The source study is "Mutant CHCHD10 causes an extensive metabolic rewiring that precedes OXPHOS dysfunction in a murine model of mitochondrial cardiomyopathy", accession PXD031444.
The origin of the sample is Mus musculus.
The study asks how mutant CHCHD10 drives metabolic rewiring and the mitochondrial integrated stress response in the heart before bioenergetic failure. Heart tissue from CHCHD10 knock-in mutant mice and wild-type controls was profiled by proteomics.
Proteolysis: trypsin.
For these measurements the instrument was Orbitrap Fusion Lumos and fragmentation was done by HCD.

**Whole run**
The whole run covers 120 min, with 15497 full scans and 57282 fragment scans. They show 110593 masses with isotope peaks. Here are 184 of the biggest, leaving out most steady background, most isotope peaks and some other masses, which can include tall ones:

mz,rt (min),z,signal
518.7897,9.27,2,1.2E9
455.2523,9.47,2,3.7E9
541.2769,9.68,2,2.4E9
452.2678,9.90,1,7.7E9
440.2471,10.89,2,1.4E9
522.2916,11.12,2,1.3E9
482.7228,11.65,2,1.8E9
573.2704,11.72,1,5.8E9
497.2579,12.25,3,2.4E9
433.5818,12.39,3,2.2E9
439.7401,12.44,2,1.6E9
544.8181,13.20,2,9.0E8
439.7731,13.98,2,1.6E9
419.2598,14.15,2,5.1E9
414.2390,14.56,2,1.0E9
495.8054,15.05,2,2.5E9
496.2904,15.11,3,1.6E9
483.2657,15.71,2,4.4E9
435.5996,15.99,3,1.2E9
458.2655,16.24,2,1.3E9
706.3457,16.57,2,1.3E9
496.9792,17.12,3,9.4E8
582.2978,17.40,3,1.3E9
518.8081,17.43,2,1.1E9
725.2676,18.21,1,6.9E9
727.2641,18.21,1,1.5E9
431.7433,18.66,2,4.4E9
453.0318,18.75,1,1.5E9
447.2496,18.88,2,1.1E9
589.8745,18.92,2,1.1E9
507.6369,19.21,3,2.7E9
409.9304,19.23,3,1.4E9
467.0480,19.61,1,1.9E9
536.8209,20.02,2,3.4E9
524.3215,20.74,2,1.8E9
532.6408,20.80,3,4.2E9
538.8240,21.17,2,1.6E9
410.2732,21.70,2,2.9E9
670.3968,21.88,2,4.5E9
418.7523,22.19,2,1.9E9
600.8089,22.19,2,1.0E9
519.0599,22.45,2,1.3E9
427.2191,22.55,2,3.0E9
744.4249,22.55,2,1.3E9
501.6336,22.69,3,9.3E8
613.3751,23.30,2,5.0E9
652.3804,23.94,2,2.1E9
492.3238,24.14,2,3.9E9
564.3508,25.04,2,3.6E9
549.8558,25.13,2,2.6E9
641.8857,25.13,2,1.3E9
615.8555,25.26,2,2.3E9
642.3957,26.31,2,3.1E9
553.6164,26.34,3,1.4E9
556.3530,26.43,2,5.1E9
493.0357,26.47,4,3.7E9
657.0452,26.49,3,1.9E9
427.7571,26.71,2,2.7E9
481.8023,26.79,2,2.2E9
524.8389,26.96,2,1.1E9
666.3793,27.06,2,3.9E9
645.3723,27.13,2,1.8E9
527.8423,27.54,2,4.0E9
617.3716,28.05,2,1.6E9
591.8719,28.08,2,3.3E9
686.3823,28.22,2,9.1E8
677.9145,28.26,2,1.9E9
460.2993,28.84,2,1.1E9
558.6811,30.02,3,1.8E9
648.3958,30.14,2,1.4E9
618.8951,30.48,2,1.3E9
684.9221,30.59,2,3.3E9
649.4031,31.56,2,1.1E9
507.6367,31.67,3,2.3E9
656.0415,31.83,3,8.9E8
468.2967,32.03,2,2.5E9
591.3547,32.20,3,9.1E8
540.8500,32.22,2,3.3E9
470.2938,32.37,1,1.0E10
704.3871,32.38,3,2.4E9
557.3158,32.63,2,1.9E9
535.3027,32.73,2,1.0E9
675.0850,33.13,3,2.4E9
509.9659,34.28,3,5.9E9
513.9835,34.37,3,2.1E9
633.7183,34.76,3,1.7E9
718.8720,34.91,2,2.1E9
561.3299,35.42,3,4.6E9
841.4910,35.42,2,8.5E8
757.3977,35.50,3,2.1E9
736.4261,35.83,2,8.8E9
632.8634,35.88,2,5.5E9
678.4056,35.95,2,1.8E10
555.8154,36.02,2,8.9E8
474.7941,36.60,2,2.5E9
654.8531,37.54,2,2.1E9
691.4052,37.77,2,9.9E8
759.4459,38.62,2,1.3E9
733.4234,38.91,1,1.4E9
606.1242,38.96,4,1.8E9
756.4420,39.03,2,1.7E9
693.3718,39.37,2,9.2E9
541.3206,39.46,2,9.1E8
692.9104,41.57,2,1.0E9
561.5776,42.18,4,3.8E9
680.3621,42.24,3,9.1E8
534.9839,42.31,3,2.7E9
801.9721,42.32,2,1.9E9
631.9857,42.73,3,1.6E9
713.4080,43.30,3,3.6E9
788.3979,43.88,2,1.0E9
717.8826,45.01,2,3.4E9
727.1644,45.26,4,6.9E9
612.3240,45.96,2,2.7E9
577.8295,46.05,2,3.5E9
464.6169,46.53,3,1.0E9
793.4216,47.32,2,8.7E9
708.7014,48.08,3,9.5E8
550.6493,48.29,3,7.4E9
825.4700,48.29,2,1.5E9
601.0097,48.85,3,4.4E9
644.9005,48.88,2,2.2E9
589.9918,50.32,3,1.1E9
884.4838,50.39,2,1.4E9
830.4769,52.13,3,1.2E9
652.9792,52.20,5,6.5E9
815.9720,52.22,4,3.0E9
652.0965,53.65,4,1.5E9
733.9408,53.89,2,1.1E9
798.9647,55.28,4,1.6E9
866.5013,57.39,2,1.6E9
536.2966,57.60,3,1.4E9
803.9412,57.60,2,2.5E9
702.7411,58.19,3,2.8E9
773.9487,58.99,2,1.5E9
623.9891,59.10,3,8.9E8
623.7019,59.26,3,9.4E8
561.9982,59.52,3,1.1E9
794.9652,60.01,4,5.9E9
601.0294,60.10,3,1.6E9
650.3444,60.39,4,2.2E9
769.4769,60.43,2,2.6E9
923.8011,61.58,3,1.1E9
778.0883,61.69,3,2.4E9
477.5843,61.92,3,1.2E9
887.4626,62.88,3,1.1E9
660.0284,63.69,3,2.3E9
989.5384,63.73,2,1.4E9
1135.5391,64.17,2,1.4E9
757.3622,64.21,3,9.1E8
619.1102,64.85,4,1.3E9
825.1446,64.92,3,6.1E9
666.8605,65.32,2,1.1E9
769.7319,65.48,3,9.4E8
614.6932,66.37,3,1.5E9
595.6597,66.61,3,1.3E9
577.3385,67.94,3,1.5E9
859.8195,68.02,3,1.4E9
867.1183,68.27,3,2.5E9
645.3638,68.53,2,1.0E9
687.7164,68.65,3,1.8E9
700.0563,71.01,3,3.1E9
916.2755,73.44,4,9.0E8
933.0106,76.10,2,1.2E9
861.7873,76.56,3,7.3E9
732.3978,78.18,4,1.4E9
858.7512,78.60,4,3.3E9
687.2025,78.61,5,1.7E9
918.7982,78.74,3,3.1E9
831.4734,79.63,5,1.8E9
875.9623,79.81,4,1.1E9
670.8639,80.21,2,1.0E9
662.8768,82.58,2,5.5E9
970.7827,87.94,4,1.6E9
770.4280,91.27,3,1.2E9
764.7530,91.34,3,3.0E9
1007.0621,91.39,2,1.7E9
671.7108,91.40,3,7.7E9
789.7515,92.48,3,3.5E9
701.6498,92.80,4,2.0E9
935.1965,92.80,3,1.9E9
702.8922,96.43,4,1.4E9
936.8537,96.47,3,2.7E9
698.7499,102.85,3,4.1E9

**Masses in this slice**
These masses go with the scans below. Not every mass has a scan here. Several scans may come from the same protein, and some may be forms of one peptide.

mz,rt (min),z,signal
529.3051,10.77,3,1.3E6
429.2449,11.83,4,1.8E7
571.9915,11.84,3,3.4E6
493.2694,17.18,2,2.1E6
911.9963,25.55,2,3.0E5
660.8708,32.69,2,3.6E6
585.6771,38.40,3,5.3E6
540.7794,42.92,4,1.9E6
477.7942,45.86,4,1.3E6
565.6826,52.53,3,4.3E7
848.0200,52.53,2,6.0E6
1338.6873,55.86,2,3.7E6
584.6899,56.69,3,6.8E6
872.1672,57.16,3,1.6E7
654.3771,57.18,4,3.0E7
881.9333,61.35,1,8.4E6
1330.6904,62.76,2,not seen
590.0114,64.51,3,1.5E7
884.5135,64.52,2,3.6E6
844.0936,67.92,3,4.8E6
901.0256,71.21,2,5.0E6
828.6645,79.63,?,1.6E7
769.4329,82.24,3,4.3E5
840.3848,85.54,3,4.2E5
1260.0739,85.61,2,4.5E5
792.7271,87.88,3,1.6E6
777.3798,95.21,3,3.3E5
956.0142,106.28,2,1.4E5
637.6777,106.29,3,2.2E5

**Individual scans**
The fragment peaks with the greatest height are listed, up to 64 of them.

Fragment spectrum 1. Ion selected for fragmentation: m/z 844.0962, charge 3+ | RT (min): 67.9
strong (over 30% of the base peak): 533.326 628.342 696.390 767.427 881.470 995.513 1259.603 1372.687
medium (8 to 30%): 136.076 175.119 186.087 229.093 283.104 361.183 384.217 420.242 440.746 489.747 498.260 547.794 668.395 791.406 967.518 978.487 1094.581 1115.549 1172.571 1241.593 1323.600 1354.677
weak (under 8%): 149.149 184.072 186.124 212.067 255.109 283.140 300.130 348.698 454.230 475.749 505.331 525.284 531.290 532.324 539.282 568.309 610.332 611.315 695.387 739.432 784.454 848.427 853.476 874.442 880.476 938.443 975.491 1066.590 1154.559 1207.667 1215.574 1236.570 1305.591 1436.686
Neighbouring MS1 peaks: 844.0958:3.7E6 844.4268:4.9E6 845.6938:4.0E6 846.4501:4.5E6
Plausible peptides:
1. [+304.2071]-DLYANNVLSGGTT[-18.0106]M[+15.9949]YPGIADR	toss-up, 40%
2. [+304.2071]-DLYANNVLSGGT[-18.0106]TM[+15.9949]YPGIADR	toss-up, 40%
Annotated peaks under the best match:
m/z 136.08: Y immonium
m/z 175.12: y1
m/z 186.09: int(AN)
m/z 229.09: int(NN)
m/z 300.13: int(ANN)
m/z 361.18: y3
m/z 420.24: b1
m/z 454.23: int(PGIAD)
m/z 505.33: a2
m/z 531.29: y5
m/z 533.33: b2
m/z 610.33: y6-H2O
m/z 611.32: y6-NH3
m/z 628.34: y6
m/z 668.40: a3
m/z 696.39: b3
m/z 739.43: a4
m/z 767.43: b4
m/z 791.41: y7
m/z 853.48: a5
m/z 874.44: y8-CH4SO
m/z 881.47: b5
m/z 938.44: y8
m/z 967.52: a6
m/z 978.49: b6-NH3
m/z 995.51: b6
m/z 1066.59: a7
m/z 1094.58: b7
m/z 1115.55: y11-CH4SO
m/z 1172.57: y12-CH4SO
m/z 1207.67: b8
m/z 1236.57: y12
m/z 1259.60: y13-CH4SO
m/z 1305.59: y13-H2O
m/z 1323.60: y13
m/z 1372.69: y14-CH4SO
m/z 1436.69: y14

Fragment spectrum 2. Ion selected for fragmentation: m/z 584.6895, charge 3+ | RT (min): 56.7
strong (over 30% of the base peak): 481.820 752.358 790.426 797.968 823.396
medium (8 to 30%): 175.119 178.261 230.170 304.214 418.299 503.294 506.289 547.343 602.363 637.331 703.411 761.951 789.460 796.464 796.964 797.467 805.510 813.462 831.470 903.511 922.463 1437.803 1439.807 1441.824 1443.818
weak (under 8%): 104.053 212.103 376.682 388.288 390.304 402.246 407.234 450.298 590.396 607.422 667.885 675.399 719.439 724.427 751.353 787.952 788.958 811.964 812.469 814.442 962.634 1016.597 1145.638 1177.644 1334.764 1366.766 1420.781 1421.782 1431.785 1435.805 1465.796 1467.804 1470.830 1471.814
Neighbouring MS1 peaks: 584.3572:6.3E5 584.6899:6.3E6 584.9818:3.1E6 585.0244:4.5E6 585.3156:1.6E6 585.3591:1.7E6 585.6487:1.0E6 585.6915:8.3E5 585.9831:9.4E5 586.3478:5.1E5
Plausible peptides:
1. [+304.2071]-IEQDLLEK[+304.2071]R	near certain, 99%
Annotated peaks:
m/z 175.12: y1
m/z 304.21: y2^2+
m/z 390.30: a1
m/z 418.30: b1
m/z 481.82: y5^2+
m/z 547.34: b2
m/z 590.40: y2-NH3
m/z 607.42: y2
m/z 667.89: y8^2+
m/z 675.40: b3
m/z 719.44: y3-NH3
m/z 790.43: b4
m/z 903.51: b5
m/z 962.63: y5
m/z 1016.60: b6
m/z 1145.64: b7
m/z 1334.76: y8
Likely co-fragmented peptide: [+304.2071]-SGGMDAVQTVTGGLR/3 at m/z 584.98, with y4 402.25, y5 503.29, b3 506.29, y6 602.36, b4 637.33, y7 703.41, b5 752.36, b6 823.40, y8 831.47, b7 922.46

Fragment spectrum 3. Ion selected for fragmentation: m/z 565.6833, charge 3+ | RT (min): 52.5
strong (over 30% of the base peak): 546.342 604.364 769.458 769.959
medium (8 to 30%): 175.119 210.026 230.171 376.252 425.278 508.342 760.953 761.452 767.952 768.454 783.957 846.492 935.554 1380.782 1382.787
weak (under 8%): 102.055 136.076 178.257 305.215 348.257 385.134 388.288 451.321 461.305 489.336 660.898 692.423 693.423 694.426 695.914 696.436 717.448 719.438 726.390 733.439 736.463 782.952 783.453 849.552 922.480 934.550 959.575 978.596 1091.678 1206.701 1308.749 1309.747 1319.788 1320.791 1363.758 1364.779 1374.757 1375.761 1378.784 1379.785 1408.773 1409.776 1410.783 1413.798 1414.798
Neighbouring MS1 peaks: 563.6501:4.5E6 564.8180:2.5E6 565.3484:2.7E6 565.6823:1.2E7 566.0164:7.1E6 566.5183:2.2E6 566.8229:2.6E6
Plausible peptides:
1. [+304.2071]-AIDLEIK[+304.2071]ER	near certain, 99%
Annotated peaks:
m/z 102.06: E immonium
m/z 175.12: y1
m/z 305.22: intact tag
m/z 348.26: a1
m/z 376.25: b1
m/z 425.28: y4^2+
m/z 489.34: b2
m/z 546.34: y6^2+
m/z 604.36: b3
m/z 696.44: b7^2+
m/z 717.45: b4
m/z 719.44: y3-NH3
m/z 736.46: y3
m/z 846.49: b5
m/z 849.55: y4
m/z 959.58: b6
m/z 978.60: y5
m/z 1091.68: y6
m/z 1206.70: y7
m/z 1319.79: y8
m/z 1320.79: y8 isotope

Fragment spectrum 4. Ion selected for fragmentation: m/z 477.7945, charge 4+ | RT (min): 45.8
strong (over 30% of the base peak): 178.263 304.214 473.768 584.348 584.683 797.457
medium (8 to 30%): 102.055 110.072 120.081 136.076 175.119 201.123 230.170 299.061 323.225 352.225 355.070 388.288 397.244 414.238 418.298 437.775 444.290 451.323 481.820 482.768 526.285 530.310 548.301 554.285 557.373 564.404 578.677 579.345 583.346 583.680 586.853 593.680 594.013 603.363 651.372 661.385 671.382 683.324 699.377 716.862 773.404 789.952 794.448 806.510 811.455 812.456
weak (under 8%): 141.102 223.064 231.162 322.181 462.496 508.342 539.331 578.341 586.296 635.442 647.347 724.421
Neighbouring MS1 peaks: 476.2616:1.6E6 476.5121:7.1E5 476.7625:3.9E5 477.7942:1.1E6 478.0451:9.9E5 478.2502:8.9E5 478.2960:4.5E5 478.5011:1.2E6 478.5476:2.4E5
Against scan 2, this peptide measures about 156.10 Da heavier. Shared peaks include scan 2's y1, y2^2+ and y5^2+.
Plausible peptides:
1. [+304.2071]-RIEQDLLEK[+304.2071]R	near certain, 99%
Annotated peaks:
m/z 102.06: E immonium
m/z 175.12: y1
m/z 231.16: b1^2+
m/z 304.21: y2^2+
m/z 352.23: b3^2+
m/z 473.77: b5^2+
m/z 481.82: y5^2+
m/z 530.31: b6^2+
m/z 539.33: y6^2+
m/z 557.37: b2-NH3
m/z 578.34: b7-NH3^2+
m/z 586.85: b7^2+
m/z 603.36: y7^2+
m/z 651.37: b8^2+
m/z 724.42: y9^2+

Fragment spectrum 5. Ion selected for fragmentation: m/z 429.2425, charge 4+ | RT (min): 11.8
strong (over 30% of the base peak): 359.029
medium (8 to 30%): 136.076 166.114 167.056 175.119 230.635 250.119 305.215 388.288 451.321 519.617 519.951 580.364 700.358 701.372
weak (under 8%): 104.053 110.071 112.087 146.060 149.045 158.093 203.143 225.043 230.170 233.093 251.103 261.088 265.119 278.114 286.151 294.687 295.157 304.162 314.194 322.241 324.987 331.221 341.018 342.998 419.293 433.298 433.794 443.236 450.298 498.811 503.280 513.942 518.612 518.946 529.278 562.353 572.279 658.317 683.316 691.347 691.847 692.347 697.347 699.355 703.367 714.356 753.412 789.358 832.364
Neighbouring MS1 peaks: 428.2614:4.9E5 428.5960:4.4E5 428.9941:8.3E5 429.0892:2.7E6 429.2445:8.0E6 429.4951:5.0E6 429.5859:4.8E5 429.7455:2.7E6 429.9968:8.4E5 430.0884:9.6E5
Plausible peptides:
1. [+304.2071]-QK[+304.2071]MEEERR	very likely, 90%
Annotated peaks:
m/z 104.05: M immonium
m/z 112.09: R-NH3 immonium
m/z 158.09: y1-NH3
m/z 166.11: y2^2+
m/z 175.12: y1
m/z 230.64: y3^2+
m/z 286.15: y4-H2O^2+
m/z 295.16: y4^2+
m/z 305.22: intact tag
m/z 314.19: y2-NH3
m/z 331.22: y2
m/z 443.24: y3-NH3
m/z 498.81: b3^2+
m/z 572.28: y4-NH3
m/z 832.36: y6-NH3

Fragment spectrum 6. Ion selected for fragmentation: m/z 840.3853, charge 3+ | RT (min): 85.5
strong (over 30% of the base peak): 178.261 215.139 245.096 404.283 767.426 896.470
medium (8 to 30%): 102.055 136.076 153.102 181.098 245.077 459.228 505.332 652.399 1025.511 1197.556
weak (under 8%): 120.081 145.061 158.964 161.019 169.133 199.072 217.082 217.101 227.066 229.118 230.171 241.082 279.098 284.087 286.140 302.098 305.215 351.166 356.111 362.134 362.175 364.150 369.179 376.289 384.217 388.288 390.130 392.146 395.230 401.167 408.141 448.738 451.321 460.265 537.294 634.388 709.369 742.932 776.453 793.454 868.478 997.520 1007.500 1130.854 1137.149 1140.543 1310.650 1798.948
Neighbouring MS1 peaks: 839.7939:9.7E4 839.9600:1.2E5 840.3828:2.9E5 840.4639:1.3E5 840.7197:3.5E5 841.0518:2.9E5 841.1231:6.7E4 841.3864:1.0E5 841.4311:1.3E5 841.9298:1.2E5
Plausible peptides:
1. [+304.2071]-VTFDEEN[+0.9840]GLDEYDEVPM[+15.9949]PV	near certain, 98%
Annotated peaks:
m/z 102.06: E immonium
m/z 120.08: F immonium
m/z 136.08: Y immonium
m/z 215.14: y2
m/z 217.08: int(DE-CO)
m/z 217.10: int(PM[+15.9949]-CO)
m/z 227.07: int(DE-H2O)
m/z 229.12: int(LD)
m/z 245.08: int(DE)
m/z 245.10: int(PM[+15.9949])
m/z 279.10: int(YD)
m/z 284.09: int(EN[+0.9840]G-H2O)
m/z 286.14: int(N[+0.9840]GL)
m/z 302.10: int(EN[+0.9840]G)
m/z 305.22: intact tag
m/z 362.18: y3
m/z 364.15: int(TFD)
m/z 376.29: a1
m/z 390.13: int(DEY-H2O)
m/z 392.15: int(FDE)
m/z 395.23: y4-CH4SO
m/z 401.17: int(N[+0.9840]GLD)
m/z 404.28: b1
m/z 408.14: int(DEY)
m/z 459.23: y4
m/z 505.33: b2
m/z 634.39: b3-H2O
m/z 652.40: b3
m/z 767.43: b4
m/z 868.48: a5
m/z 896.47: b5
m/z 997.52: a6
m/z 1007.50: b6-H2O
m/z 1025.51: b6
m/z 1140.54: b7
m/z 1197.56: b8
m/z 1310.65: b9

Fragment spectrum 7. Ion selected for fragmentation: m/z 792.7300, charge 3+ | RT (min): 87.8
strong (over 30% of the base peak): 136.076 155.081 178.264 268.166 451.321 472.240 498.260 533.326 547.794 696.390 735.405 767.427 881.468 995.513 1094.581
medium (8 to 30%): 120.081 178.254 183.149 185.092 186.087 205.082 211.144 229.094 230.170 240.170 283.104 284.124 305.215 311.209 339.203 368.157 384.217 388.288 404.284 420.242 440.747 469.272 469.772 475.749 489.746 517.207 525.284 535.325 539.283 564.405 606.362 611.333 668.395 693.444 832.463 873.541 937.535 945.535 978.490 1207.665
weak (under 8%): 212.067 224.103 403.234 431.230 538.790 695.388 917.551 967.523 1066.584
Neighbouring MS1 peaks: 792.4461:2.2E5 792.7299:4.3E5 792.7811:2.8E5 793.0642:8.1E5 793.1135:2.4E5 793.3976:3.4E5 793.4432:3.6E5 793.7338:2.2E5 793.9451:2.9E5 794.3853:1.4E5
Plausible peptides:
1. [+304.2071]-DLYANNVLSGGTTMYPGIAD	near certain, 99%
Annotated peaks:
m/z 136.08: Y immonium
m/z 155.08: int(PG)
m/z 186.09: int(AN)
m/z 205.08: y2
m/z 229.09: int(NN)
m/z 268.17: int(PGI)
m/z 305.22: intact tag
m/z 339.20: int(PGIA)
m/z 420.24: b1
m/z 431.23: int(YPGI)
m/z 472.24: y5
m/z 533.33: b2
m/z 668.40: a3
m/z 696.39: b3
m/z 767.43: b4
m/z 881.47: b5
m/z 967.52: a6
m/z 978.49: b6-NH3
m/z 995.51: b6
m/z 1066.58: a7
m/z 1094.58: b7
m/z 1207.67: b8

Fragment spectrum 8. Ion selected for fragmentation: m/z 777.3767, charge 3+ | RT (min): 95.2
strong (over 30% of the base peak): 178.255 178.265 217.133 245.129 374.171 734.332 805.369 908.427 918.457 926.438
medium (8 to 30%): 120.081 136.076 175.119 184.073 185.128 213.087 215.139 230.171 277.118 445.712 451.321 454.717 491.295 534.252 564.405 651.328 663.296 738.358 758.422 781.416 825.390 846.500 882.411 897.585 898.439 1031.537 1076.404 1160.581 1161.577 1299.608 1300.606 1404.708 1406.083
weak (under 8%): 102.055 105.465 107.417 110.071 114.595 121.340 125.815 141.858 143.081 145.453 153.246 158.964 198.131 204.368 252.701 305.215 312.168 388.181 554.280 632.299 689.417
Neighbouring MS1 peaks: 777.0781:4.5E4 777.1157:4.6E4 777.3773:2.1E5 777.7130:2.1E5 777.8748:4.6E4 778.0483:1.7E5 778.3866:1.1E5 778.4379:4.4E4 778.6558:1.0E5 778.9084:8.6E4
Plausible peptides:
1. [+304.2071]-WC[+57.0215]SSTPFELIAAEETER	very likely, 90%
Annotated peaks:
m/z 102.06: E immonium
m/z 120.08: F immonium
m/z 143.08: int(AA)
m/z 175.12: y1
m/z 185.13: int(IA)
m/z 217.13: int(PF-CO)
m/z 245.13: int(PF)
m/z 277.12: int(FE)
m/z 305.22: intact tag
m/z 374.17: int(PFE)
m/z 388.18: y3-NH3
m/z 491.30: b1
m/z 534.25: y4
m/z 651.33: b2
m/z 663.30: y5
m/z 734.33: y6
m/z 738.36: b3
m/z 805.37: y7
m/z 825.39: b4
m/z 898.44: a5
m/z 908.43: b5-H2O
m/z 918.46: y8
m/z 926.44: b5
m/z 1031.54: y9
m/z 1160.58: y10
m/z 1161.58: y10 isotope
m/z 1299.61: b8
m/z 1300.61: b8 isotope
m/z 1404.71: y12

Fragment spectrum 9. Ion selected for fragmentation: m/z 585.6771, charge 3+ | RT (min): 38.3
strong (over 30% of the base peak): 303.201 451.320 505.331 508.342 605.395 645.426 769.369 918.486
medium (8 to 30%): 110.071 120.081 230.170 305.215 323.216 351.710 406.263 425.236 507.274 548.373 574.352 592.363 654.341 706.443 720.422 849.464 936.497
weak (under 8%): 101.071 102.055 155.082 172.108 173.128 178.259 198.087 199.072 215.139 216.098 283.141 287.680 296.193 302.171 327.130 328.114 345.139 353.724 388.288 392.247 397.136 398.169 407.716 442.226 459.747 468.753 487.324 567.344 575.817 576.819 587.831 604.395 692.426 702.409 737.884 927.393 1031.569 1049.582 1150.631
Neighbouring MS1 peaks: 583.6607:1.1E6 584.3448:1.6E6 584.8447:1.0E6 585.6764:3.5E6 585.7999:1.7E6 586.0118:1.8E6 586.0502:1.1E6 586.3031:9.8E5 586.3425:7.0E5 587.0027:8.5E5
Plausible peptides:
1. [+304.2071]-TVSQESLTPGK[+304.2071]	near certain, 99%
Annotated peaks:
m/z 101.07: Q immonium
m/z 102.06: E immonium
m/z 155.08: int(PG)
m/z 198.09: int(SQ-H2O)
m/z 215.14: int(LT)
m/z 216.10: int(SQ)
m/z 302.17: int(SLT)
m/z 303.20: y3^2+
m/z 305.22: intact tag
m/z 327.13: int(SQE-H2O)
m/z 345.14: int(SQE)
m/z 353.72: y4^2+
m/z 406.26: b1
m/z 451.32: y1
m/z 487.32: b2-H2O
m/z 505.33: b2
m/z 508.34: y2
m/z 574.35: b3-H2O
m/z 592.36: b3
m/z 605.40: y3
m/z 692.43: a4
m/z 702.41: b4-H2O
m/z 706.44: y4
m/z 720.42: b4
m/z 849.46: b5
m/z 918.49: b6-H2O
m/z 936.50: b6
m/z 1031.57: b7-H2O
m/z 1049.58: b7
m/z 1150.63: b8

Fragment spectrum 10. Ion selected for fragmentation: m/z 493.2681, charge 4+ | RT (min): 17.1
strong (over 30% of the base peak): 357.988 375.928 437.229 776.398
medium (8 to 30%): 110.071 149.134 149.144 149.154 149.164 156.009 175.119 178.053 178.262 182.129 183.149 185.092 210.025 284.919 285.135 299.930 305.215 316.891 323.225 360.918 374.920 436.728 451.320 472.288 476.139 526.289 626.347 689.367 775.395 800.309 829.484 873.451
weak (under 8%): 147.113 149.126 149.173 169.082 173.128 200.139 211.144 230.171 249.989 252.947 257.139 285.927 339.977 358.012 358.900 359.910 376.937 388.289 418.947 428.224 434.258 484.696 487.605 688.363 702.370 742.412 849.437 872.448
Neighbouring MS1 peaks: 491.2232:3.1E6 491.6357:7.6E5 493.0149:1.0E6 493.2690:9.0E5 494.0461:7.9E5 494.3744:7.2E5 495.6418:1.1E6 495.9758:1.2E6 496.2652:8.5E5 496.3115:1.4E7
Plausible peptides: unassigned

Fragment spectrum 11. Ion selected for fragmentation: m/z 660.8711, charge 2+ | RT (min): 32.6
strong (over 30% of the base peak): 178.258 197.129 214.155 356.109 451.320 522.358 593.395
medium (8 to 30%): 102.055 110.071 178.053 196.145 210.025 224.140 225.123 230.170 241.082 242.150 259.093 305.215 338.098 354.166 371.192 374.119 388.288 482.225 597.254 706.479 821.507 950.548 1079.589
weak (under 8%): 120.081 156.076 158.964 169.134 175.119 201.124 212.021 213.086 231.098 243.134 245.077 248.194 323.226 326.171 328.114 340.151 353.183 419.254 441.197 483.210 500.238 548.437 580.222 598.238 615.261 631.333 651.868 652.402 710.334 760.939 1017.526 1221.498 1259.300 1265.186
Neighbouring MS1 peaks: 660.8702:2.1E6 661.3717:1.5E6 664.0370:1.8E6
Plausible peptides:
1. QLEEDIAAK[+304.2071]	near certain, 99%
Annotated peaks:
m/z 102.06: E immonium
m/z 214.16: a2
m/z 224.14: b2-H2O
m/z 225.12: b2-NH3
m/z 231.10: int(EE-CO)
m/z 241.08: int(EE-H2O)
m/z 242.15: b2
m/z 243.13: int(LE)
m/z 245.08: int(ED)
m/z 259.09: int(EE)
m/z 305.22: intact tag
m/z 353.18: b3-H2O
m/z 354.17: b3-NH3
m/z 356.11: int(EED-H2O)
m/z 371.19: b3
m/z 374.12: int(EED)
m/z 451.32: y1
m/z 482.23: b4-H2O
m/z 483.21: b4-NH3
m/z 500.24: b4
m/z 522.36: y2
m/z 593.40: y3
m/z 597.25: b5-H2O
m/z 598.24: b5-NH3
m/z 615.26: b5
m/z 651.87: p-H2O^2+
m/z 706.48: y4
m/z 710.33: b6-H2O
m/z 821.51: y5
m/z 950.55: y6
m/z 1079.59: y7

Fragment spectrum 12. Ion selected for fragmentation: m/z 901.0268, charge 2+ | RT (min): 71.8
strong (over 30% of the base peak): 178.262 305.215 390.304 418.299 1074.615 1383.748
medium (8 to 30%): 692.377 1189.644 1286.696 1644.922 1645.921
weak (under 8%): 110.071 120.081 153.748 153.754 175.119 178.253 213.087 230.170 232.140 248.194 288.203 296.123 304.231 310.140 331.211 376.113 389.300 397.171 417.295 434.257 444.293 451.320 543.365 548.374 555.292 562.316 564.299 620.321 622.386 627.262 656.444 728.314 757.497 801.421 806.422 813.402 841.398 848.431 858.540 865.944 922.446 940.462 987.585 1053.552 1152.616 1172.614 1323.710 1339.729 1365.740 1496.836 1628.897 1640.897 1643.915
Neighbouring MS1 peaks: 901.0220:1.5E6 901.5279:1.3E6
Plausible peptides:
1. [+304.2071]-IPPDSETTLVLVGR	near certain, 99%
Annotated peaks:
m/z 175.12: y1
m/z 213.09: int(PD)
m/z 232.14: y2
m/z 305.22: intact tag
m/z 310.14: int(PPD)
m/z 331.21: y3
m/z 390.30: a1
m/z 397.17: int(PPDS)
m/z 418.30: b1
m/z 444.29: y4
m/z 543.37: y5
m/z 627.26: int(PPDSET)
m/z 656.44: y6
m/z 692.38: y13^2+
m/z 757.50: y7
m/z 858.54: y8
m/z 987.59: y9
m/z 1074.62: y10
m/z 1172.61: y11-NH3
m/z 1189.64: y11
m/z 1286.70: y12
m/z 1365.74: y13-H2O
m/z 1383.75: y13

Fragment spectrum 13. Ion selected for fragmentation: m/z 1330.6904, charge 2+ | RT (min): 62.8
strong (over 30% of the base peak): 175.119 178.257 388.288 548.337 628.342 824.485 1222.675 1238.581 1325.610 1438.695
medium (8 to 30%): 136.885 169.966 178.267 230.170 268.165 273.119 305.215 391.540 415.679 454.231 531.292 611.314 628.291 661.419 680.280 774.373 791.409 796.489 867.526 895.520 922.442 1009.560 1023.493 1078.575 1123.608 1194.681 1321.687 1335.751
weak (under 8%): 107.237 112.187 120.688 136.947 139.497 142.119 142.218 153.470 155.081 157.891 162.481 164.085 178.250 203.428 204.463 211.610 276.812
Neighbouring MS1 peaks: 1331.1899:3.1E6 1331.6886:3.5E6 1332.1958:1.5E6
Plausible peptides:
1. K[+304.2071]DLYANNVLSGGTTMYPGIADR	near certain, 99%
Annotated peaks:
m/z 155.08: int(PG)
m/z 175.12: y1
m/z 268.17: int(PGI)
m/z 273.12: y2-NH3
m/z 305.22: intact tag
m/z 454.23: int(PGIAD)
m/z 531.29: y5
m/z 548.34: b2
m/z 611.31: y6-NH3
m/z 628.34: y6
m/z 661.42: b3
m/z 774.37: y7-NH3
m/z 791.41: y7
m/z 796.49: a4
m/z 824.49: b4
m/z 867.53: a5
m/z 895.52: b5
m/z 922.44: y8
m/z 1009.56: b6
m/z 1023.49: y9
m/z 1123.61: b7
m/z 1194.68: a8
m/z 1222.68: b8
m/z 1238.58: y12
m/z 1321.69: p-H2O^2+
m/z 1325.61: y13
m/z 1335.75: b9
m/z 1438.70: y14

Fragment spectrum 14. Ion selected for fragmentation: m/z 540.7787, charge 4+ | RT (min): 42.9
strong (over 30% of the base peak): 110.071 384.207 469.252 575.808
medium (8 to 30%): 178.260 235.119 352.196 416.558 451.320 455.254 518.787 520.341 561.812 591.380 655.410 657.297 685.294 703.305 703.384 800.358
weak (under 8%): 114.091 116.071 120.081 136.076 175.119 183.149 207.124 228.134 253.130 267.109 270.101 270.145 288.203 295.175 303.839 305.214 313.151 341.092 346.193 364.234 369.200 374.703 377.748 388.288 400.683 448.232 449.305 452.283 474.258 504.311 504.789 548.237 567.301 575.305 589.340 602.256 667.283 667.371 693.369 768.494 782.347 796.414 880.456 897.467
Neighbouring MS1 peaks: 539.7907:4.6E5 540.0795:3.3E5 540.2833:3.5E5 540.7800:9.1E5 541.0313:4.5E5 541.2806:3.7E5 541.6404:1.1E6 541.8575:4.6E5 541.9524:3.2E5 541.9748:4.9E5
Plausible peptides:
1. [+304.2071]-FHNPHVNPLPTGYEHP	near certain, 99%
Annotated peaks:
m/z 110.07: H immonium
m/z 116.07: y1
m/z 120.08: F immonium
m/z 136.08: Y immonium
m/z 235.12: y2-H2O
m/z 253.13: y2
m/z 267.11: int(EH)
m/z 295.18: b2^2+
m/z 305.21: intact tag
m/z 346.19: b6^3+
m/z 352.20: b3^2+
m/z 384.21: b7^3+
m/z 400.68: y7^2+
m/z 416.56: b8^3+
m/z 448.23: int(NPHV)
m/z 452.28: b1
m/z 469.25: b5^2+
m/z 518.79: b6^2+
m/z 548.24: int(PTGYE)
m/z 575.81: b7^2+
m/z 589.34: b2
m/z 602.26: y5
m/z 685.29: y6-H2O
m/z 703.31: y6
m/z 703.38: b3
m/z 782.35: y7-H2O
m/z 800.36: y7

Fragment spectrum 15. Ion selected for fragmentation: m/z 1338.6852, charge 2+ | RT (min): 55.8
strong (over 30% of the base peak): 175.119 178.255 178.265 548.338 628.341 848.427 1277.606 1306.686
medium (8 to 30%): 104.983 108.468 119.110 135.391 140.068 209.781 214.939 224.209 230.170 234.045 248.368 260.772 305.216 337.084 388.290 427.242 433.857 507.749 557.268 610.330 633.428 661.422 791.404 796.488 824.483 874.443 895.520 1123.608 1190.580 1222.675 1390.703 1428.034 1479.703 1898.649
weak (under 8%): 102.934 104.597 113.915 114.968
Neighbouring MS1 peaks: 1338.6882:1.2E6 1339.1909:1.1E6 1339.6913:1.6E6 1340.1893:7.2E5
Relative to scan 13, the neutral mass is about 15.99 Da heavier. The peaks in common include scan 13's b3, b4, b5, b7, b8, y1, y6 and y7.
Plausible peptides:
1. K[+304.2071]DLYANNVLSGGTTM[+15.9949]YPGIADR	likely, 75%
2. [+304.2071]-KDLYANNVLSGGTTM[+15.9949]YPGIADR	long shot, 10%
Annotated peaks under the best match:
m/z 175.12: y1
m/z 305.22: intact tag
m/z 548.34: b2
m/z 610.33: y6-H2O
m/z 628.34: y6
m/z 633.43: a3
m/z 661.42: b3
m/z 791.40: y7
m/z 796.49: a4
m/z 824.48: b4
m/z 874.44: y8-CH4SO
m/z 895.52: b5
m/z 1123.61: b7
m/z 1190.58: y12-CH4SO
m/z 1222.68: b8
m/z 1277.61: y13-CH4SO
m/z 1306.69: p-CH4SO^2+
m/z 1390.70: y14-CH4SO

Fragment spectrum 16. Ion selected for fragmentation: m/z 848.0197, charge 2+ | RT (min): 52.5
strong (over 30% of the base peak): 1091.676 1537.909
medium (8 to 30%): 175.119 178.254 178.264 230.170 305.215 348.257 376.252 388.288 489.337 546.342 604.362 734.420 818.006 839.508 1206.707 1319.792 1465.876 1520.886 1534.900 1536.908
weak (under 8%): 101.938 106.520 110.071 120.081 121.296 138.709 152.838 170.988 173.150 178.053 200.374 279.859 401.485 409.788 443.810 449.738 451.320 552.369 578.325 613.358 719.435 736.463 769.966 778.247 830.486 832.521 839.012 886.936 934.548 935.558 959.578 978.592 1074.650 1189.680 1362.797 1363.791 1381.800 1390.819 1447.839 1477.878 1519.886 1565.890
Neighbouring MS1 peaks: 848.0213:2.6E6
The same neutral mass as scan 3, at another charge and at about the same time. Shared peaks include scan 3's b6, y1, y3, y5, y6, y6^2+, y7 and y8.
Plausible peptides:
1. [+304.2071]-AIDLEIK[+304.2071]ER	near certain, 99%
Annotated peaks:
m/z 175.12: y1
m/z 305.22: intact tag
m/z 348.26: a1
m/z 376.25: b1
m/z 489.34: b2
m/z 546.34: y6^2+
m/z 604.36: b3
m/z 719.44: y3-NH3
m/z 736.46: y3
m/z 832.52: y4-NH3
m/z 839.01: p-H2O^2+
m/z 839.51: p-NH3^2+
m/z 959.58: b6
m/z 978.59: y5
m/z 1074.65: y6-NH3
m/z 1091.68: y6
m/z 1189.68: y7-NH3
m/z 1206.71: y7
m/z 1319.79: y8

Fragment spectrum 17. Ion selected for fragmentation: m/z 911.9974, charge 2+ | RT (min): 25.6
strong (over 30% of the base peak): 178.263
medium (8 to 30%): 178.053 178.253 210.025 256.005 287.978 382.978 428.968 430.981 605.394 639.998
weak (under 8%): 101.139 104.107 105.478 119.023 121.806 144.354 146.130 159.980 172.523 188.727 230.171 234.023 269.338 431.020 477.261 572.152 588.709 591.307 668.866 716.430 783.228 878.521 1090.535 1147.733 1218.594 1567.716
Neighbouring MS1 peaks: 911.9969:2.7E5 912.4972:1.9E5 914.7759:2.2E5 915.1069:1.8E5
Plausible peptides:
1. [+304.2071]-GDGGAERDRGPK[+304.2071]	long shot, 35%
Annotated peaks:
m/z 477.26: b2
m/z 591.31: b4
m/z 605.39: y3
m/z 1218.59: b9

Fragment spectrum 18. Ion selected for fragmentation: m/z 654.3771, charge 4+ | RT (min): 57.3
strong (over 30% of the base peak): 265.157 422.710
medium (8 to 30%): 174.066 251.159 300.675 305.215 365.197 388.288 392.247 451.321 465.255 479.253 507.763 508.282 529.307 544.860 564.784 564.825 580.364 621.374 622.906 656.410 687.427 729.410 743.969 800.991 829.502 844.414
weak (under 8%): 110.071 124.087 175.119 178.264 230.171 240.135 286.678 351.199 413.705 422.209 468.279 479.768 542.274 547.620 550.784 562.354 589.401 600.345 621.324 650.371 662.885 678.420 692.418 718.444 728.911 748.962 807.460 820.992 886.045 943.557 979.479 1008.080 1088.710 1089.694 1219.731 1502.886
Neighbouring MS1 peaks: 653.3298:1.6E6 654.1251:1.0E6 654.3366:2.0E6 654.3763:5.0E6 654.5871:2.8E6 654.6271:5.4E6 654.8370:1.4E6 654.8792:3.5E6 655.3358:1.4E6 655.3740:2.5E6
Plausible peptides:
1. [+304.2071]-SHAEDLGNLEGVK[+304.2071]PAVLTR	near certain, 99%
Annotated peaks:
m/z 110.07: H immonium
m/z 175.12: y1
m/z 265.16: b2^2+
m/z 300.68: b3^2+
m/z 305.22: intact tag
m/z 365.20: b4^2+
m/z 392.25: b1
m/z 413.71: b5-H2O^2+
m/z 422.71: b5^2+
m/z 479.25: b6^2+
m/z 507.76: b7^2+
m/z 529.31: b2
m/z 544.86: y7^2+
m/z 564.78: b8^2+
m/z 589.40: int(GVK[+304.2071])
m/z 600.35: b3
m/z 621.32: b9^2+
m/z 622.91: y9^2+
m/z 656.41: y6
m/z 678.42: y10-H2O^2+
m/z 687.43: y10^2+
m/z 718.44: int(EGVK[+304.2071])
m/z 743.97: y11^2+
m/z 800.99: y12^2+
m/z 820.99: y13-NH3^2+
m/z 829.50: y13^2+
m/z 844.41: b5
m/z 886.05: y14^2+
m/z 943.56: y15^2+
m/z 1008.08: y16^2+
m/z 1088.71: y7

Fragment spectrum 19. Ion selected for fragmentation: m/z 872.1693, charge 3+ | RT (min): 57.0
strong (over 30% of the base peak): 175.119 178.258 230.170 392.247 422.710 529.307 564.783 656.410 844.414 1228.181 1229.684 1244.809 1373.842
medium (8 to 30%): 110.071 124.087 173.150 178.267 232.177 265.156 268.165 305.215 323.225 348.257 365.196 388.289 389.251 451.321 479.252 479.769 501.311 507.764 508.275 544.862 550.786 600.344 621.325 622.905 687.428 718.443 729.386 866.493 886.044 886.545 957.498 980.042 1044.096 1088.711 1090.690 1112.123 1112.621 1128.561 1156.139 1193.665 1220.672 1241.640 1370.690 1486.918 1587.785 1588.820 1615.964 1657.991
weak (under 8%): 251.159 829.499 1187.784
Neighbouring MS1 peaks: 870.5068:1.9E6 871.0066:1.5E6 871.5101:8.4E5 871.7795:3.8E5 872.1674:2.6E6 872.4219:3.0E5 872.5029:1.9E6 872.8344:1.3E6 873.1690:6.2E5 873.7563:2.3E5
The same neutral mass as scan 18, in a different charge state and at about the same time. The peaks in common include scan 18's y1, y6, y7, y7^2+, y9^2+, y10^2+, y13^2+ and y14^2+.
Plausible peptides:
1. [+304.2071]-SHAEDLGNLEGVK[+304.2071]PAVLTR	near certain, 99%
Annotated peaks:
m/z 110.07: H immonium
m/z 175.12: y1
m/z 265.16: b2^2+
m/z 268.17: int(PAV)
m/z 305.22: intact tag
m/z 365.20: b4^2+
m/z 389.25: y3
m/z 392.25: b1
m/z 422.71: b5^2+
m/z 479.25: b6^2+
m/z 501.31: a2
m/z 507.76: b7^2+
m/z 529.31: b2
m/z 544.86: y7^2+
m/z 564.78: b8^2+
m/z 600.34: b3
m/z 621.33: b9^2+
m/z 622.91: y9^2+
m/z 656.41: y6
m/z 687.43: y10^2+
m/z 718.44: int(EGVK[+304.2071])
m/z 729.39: b4
m/z 829.50: y13^2+
m/z 844.41: b5
m/z 866.49: p-NH3^3+
m/z 886.04: y14^2+
m/z 886.55: y14^2+ isotope
m/z 957.50: b6
m/z 980.04: b13^2+
m/z 1088.71: y7
m/z 1112.12: y18^2+
m/z 1112.62: y18^2+ isotope
m/z 1128.56: b8
m/z 1187.78: y8
m/z 1241.64: b9
m/z 1244.81: y9
m/z 1370.69: b10
m/z 1373.84: y10
m/z 1486.92: y11
m/z 1657.99: y13

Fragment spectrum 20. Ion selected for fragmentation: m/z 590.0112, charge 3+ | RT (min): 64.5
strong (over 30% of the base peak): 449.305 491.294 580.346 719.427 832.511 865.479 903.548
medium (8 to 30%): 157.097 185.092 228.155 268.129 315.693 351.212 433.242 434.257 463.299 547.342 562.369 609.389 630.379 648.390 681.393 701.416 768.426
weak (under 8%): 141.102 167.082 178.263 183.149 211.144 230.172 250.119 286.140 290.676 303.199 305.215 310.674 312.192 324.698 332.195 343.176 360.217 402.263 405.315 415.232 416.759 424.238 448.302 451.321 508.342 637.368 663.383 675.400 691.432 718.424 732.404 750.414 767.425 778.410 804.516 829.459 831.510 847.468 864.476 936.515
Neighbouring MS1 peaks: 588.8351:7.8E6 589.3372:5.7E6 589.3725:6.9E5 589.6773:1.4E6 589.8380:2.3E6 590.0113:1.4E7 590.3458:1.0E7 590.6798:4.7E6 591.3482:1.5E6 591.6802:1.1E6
Plausible peptides:
1. [+304.2071]-EITALAPST[-18.0106]M[+15.9949]K[+304.2071]	very likely, 90%
Annotated peaks:
m/z 157.10: int(PS-CO)
m/z 167.08: int(PS-H2O)
m/z 185.09: int(PS)
m/z 250.12: int(PST[-18.0106]-H2O)
m/z 268.13: int(PST[-18.0106])
m/z 305.22: intact tag
m/z 332.20: y3-H2O^2+
m/z 424.24: y5-H2O^2+
m/z 433.24: y5^2+
m/z 434.26: b1
m/z 451.32: y1
m/z 547.34: b2
m/z 580.35: y2-H2O
m/z 630.38: b3-H2O
m/z 648.39: b3
m/z 663.38: y3-H2O
m/z 681.39: y3
m/z 691.43: a4
m/z 701.42: b4-H2O
m/z 719.43: b4
m/z 750.41: y4-H2O
m/z 768.43: y4
m/z 804.52: a5
m/z 832.51: b5
m/z 847.47: y5-H2O
m/z 865.48: y5
m/z 903.55: b6
m/z 936.52: y6

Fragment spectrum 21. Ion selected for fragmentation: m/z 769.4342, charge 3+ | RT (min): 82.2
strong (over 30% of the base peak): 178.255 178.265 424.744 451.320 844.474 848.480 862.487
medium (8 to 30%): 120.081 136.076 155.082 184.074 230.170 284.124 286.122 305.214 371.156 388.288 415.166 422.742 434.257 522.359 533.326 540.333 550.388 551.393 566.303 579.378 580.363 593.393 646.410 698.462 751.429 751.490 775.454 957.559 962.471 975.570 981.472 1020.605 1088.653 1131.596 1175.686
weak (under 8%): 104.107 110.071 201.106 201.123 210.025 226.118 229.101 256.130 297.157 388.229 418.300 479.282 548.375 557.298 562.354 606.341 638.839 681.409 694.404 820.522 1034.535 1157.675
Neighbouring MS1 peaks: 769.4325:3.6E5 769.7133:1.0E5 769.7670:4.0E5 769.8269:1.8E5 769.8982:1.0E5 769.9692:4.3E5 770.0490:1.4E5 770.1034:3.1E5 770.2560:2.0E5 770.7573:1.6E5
Plausible peptides:
1. [+304.2071]-EVLESILSPGEPGDQK[+304.2071]	near certain, 99%
Annotated peaks:
m/z 155.08: int(PG)
m/z 201.12: int(SI)
m/z 284.12: int(PGE)
m/z 305.21: intact tag
m/z 371.16: int(SPGE)
m/z 424.74: y5^2+
m/z 434.26: b1
m/z 451.32: y1
m/z 533.33: b2
m/z 557.30: y8-H2O^2+
m/z 562.35: y2-NH3
m/z 566.30: y8^2+
m/z 579.38: y2
m/z 646.41: b3
m/z 694.40: y3
m/z 751.43: y4
m/z 775.45: b4
m/z 844.47: b5-H2O
m/z 848.48: y5
m/z 862.49: b5
m/z 957.56: b6-H2O
m/z 975.57: b6
m/z 1088.65: b7
m/z 1131.60: y8
m/z 1157.68: b8-H2O
m/z 1175.69: b8

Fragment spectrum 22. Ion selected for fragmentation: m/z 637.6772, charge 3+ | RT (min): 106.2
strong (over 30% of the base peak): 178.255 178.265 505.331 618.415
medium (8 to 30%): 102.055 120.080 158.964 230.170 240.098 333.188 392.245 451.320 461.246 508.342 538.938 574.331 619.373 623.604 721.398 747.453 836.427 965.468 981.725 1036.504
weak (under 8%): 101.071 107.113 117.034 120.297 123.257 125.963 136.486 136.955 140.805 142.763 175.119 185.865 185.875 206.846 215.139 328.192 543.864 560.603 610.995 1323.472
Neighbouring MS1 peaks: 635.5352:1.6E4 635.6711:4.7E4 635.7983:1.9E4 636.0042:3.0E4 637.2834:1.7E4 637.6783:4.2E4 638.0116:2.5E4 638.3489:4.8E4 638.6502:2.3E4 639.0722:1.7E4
Plausible peptides:
1. [+304.2071]-SIIEQAEDFLQASR	near certain, 99%
Annotated peaks:
m/z 101.07: Q immonium
m/z 102.06: E immonium
m/z 120.08: F immonium
m/z 175.12: y1
m/z 333.19: y3
m/z 392.25: b1
m/z 461.25: y4
m/z 505.33: b2
m/z 574.33: y5
m/z 618.42: b3
m/z 721.40: y6
m/z 747.45: b4
m/z 836.43: y7
m/z 965.47: y8
m/z 1036.50: y9

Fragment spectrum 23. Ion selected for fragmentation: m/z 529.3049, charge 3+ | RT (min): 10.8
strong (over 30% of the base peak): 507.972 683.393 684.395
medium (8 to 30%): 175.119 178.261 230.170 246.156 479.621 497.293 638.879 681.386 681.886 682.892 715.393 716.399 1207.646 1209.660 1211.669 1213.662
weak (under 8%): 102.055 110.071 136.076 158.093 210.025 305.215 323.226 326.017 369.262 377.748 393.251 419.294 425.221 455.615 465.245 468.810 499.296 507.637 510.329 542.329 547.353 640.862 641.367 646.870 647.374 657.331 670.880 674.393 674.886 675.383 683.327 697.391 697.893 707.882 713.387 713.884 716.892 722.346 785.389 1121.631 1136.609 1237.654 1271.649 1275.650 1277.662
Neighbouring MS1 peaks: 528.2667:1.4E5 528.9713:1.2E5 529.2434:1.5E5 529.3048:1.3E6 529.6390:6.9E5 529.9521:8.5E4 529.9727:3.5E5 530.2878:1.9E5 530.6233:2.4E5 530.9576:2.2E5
Plausible peptides:
1. [+304.2071]-K[+304.2071]QAM[+15.9949]QEAR	very likely, 90%
Annotated peaks:
m/z 102.06: E immonium
m/z 158.09: y1-NH3
m/z 175.12: y1
m/z 246.16: y2
m/z 305.22: intact tag
m/z 369.26: b1^2+
m/z 468.81: b3^2+
m/z 507.97: p-CH4SO^3+
m/z 542.33: b4^2+
m/z 657.33: y6-CH4SO
m/z 670.88: b6^2+
m/z 697.39: b7-H2O^2+
m/z 697.89: b7-H2O^2+ isotope
m/z 785.39: y7-CH4SO

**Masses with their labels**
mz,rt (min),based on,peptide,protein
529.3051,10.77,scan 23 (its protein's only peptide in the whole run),[+304.2071]-K[+304.2071]QAM[+15.9949]QEAR,Smco4 (rests on one peptide)
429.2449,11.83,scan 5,[+304.2071]-QK[+304.2071]MEEERR,Nexn
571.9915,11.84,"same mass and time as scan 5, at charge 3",[+304.2071]-QK[+304.2071]MEEERR,Nexn
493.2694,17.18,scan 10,unknown,-
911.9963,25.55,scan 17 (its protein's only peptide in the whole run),[+304.2071]-GDGGAERDRGPK[+304.2071] (only a guess),"Vax2, if the peptide is right (rests on one peptide)"
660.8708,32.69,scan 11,QLEEDIAAK[+304.2071],Tpm1
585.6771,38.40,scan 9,[+304.2071]-TVSQESLTPGK[+304.2071],Nexn
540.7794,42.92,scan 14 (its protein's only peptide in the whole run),[+304.2071]-FHNPHVNPLPTGYEHP,Cox6a2 (rests on one peptide)
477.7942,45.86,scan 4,[+304.2071]-RIEQDLLEK[+304.2071]R,Nexn
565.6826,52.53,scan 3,[+304.2071]-AIDLEIK[+304.2071]ER,Nexn
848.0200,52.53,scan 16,[+304.2071]-AIDLEIK[+304.2071]ER,Nexn
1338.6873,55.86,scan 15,K[+304.2071]DLYANNVLSGGTTM[+15.9949]YPGIADR (site uncertain),Acta2 (or a close relative)
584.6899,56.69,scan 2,[+304.2071]-IEQDLLEK[+304.2071]R,Nexn
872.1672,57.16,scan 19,[+304.2071]-SHAEDLGNLEGVK[+304.2071]PAVLTR,Slc4a1
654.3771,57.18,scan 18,[+304.2071]-SHAEDLGNLEGVK[+304.2071]PAVLTR,Slc4a1
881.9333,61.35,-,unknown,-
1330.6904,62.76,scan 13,K[+304.2071]DLYANNVLSGGTTMYPGIADR,Acta2 (or a close relative)
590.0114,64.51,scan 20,[+304.2071]-EITALAPST[-18.0106]M[+15.9949]K[+304.2071],Acta2 (or a close relative)
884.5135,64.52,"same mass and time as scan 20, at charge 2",[+304.2071]-EITALAPST[-18.0106]M[+15.9949]K[+304.2071],Acta2 (or a close relative)
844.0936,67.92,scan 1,[+304.2071]-DLYANNVLSGGTT[-18.0106]M[+15.9949]YPGIADR (site uncertain),Acta2 (or a close relative)
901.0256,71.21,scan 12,[+304.2071]-IPPDSETTLVLVGR,Slc4a1
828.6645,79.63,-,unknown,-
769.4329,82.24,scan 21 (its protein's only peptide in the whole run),[+304.2071]-EVLESILSPGEPGDQK[+304.2071],Ppp1r18 (rests on one peptide)
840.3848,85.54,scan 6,[+304.2071]-VTFDEEN[+0.9840]GLDEYDEVPM[+15.9949]PV,Slc4a1
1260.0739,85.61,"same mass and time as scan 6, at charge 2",[+304.2071]-VTFDEEN[+0.9840]GLDEYDEVPM[+15.9949]PV,Slc4a1
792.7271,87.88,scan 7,[+304.2071]-DLYANNVLSGGTTMYPGIAD,Acta2 (or a close relative)
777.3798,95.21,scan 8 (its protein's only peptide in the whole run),[+304.2071]-WC[+57.0215]SSTPFELIAAEETER,Mturn (rests on one peptide)
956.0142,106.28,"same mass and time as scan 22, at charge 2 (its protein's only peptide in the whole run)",[+304.2071]-SIIEQAEDFLQASR,UPF0415 protein C7orf25 homolog (Q91WD4) (rests on one peptide)
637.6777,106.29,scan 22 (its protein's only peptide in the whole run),[+304.2071]-SIIEQAEDFLQASR,UPF0415 protein C7orf25 homolog (Q91WD4) (rests on one peptide)

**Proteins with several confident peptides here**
- Scans 1, 7, 13, 15 and 20: 4 peptides of Actin, aortic smooth muscle (Acta2, P62737). These scans cover residues 293-314 and 318-328 of its 377 residues. Each could also come from a close relative.
- Scans 2, 3, 4, 5, 9 and 16: 5 peptides of Nexilin (Nexn, Q7TPW1). These scans cover residues 64-73, 294-304, 315-322 and 407-415 of its 607 residues.
- Scans 6, 12, 18 and 19: 3 peptides of Band 3 anion transport protein (Slc4a1, P04919). These scans cover residues 176-194, 233-246 and 911-929 of its 929 residues.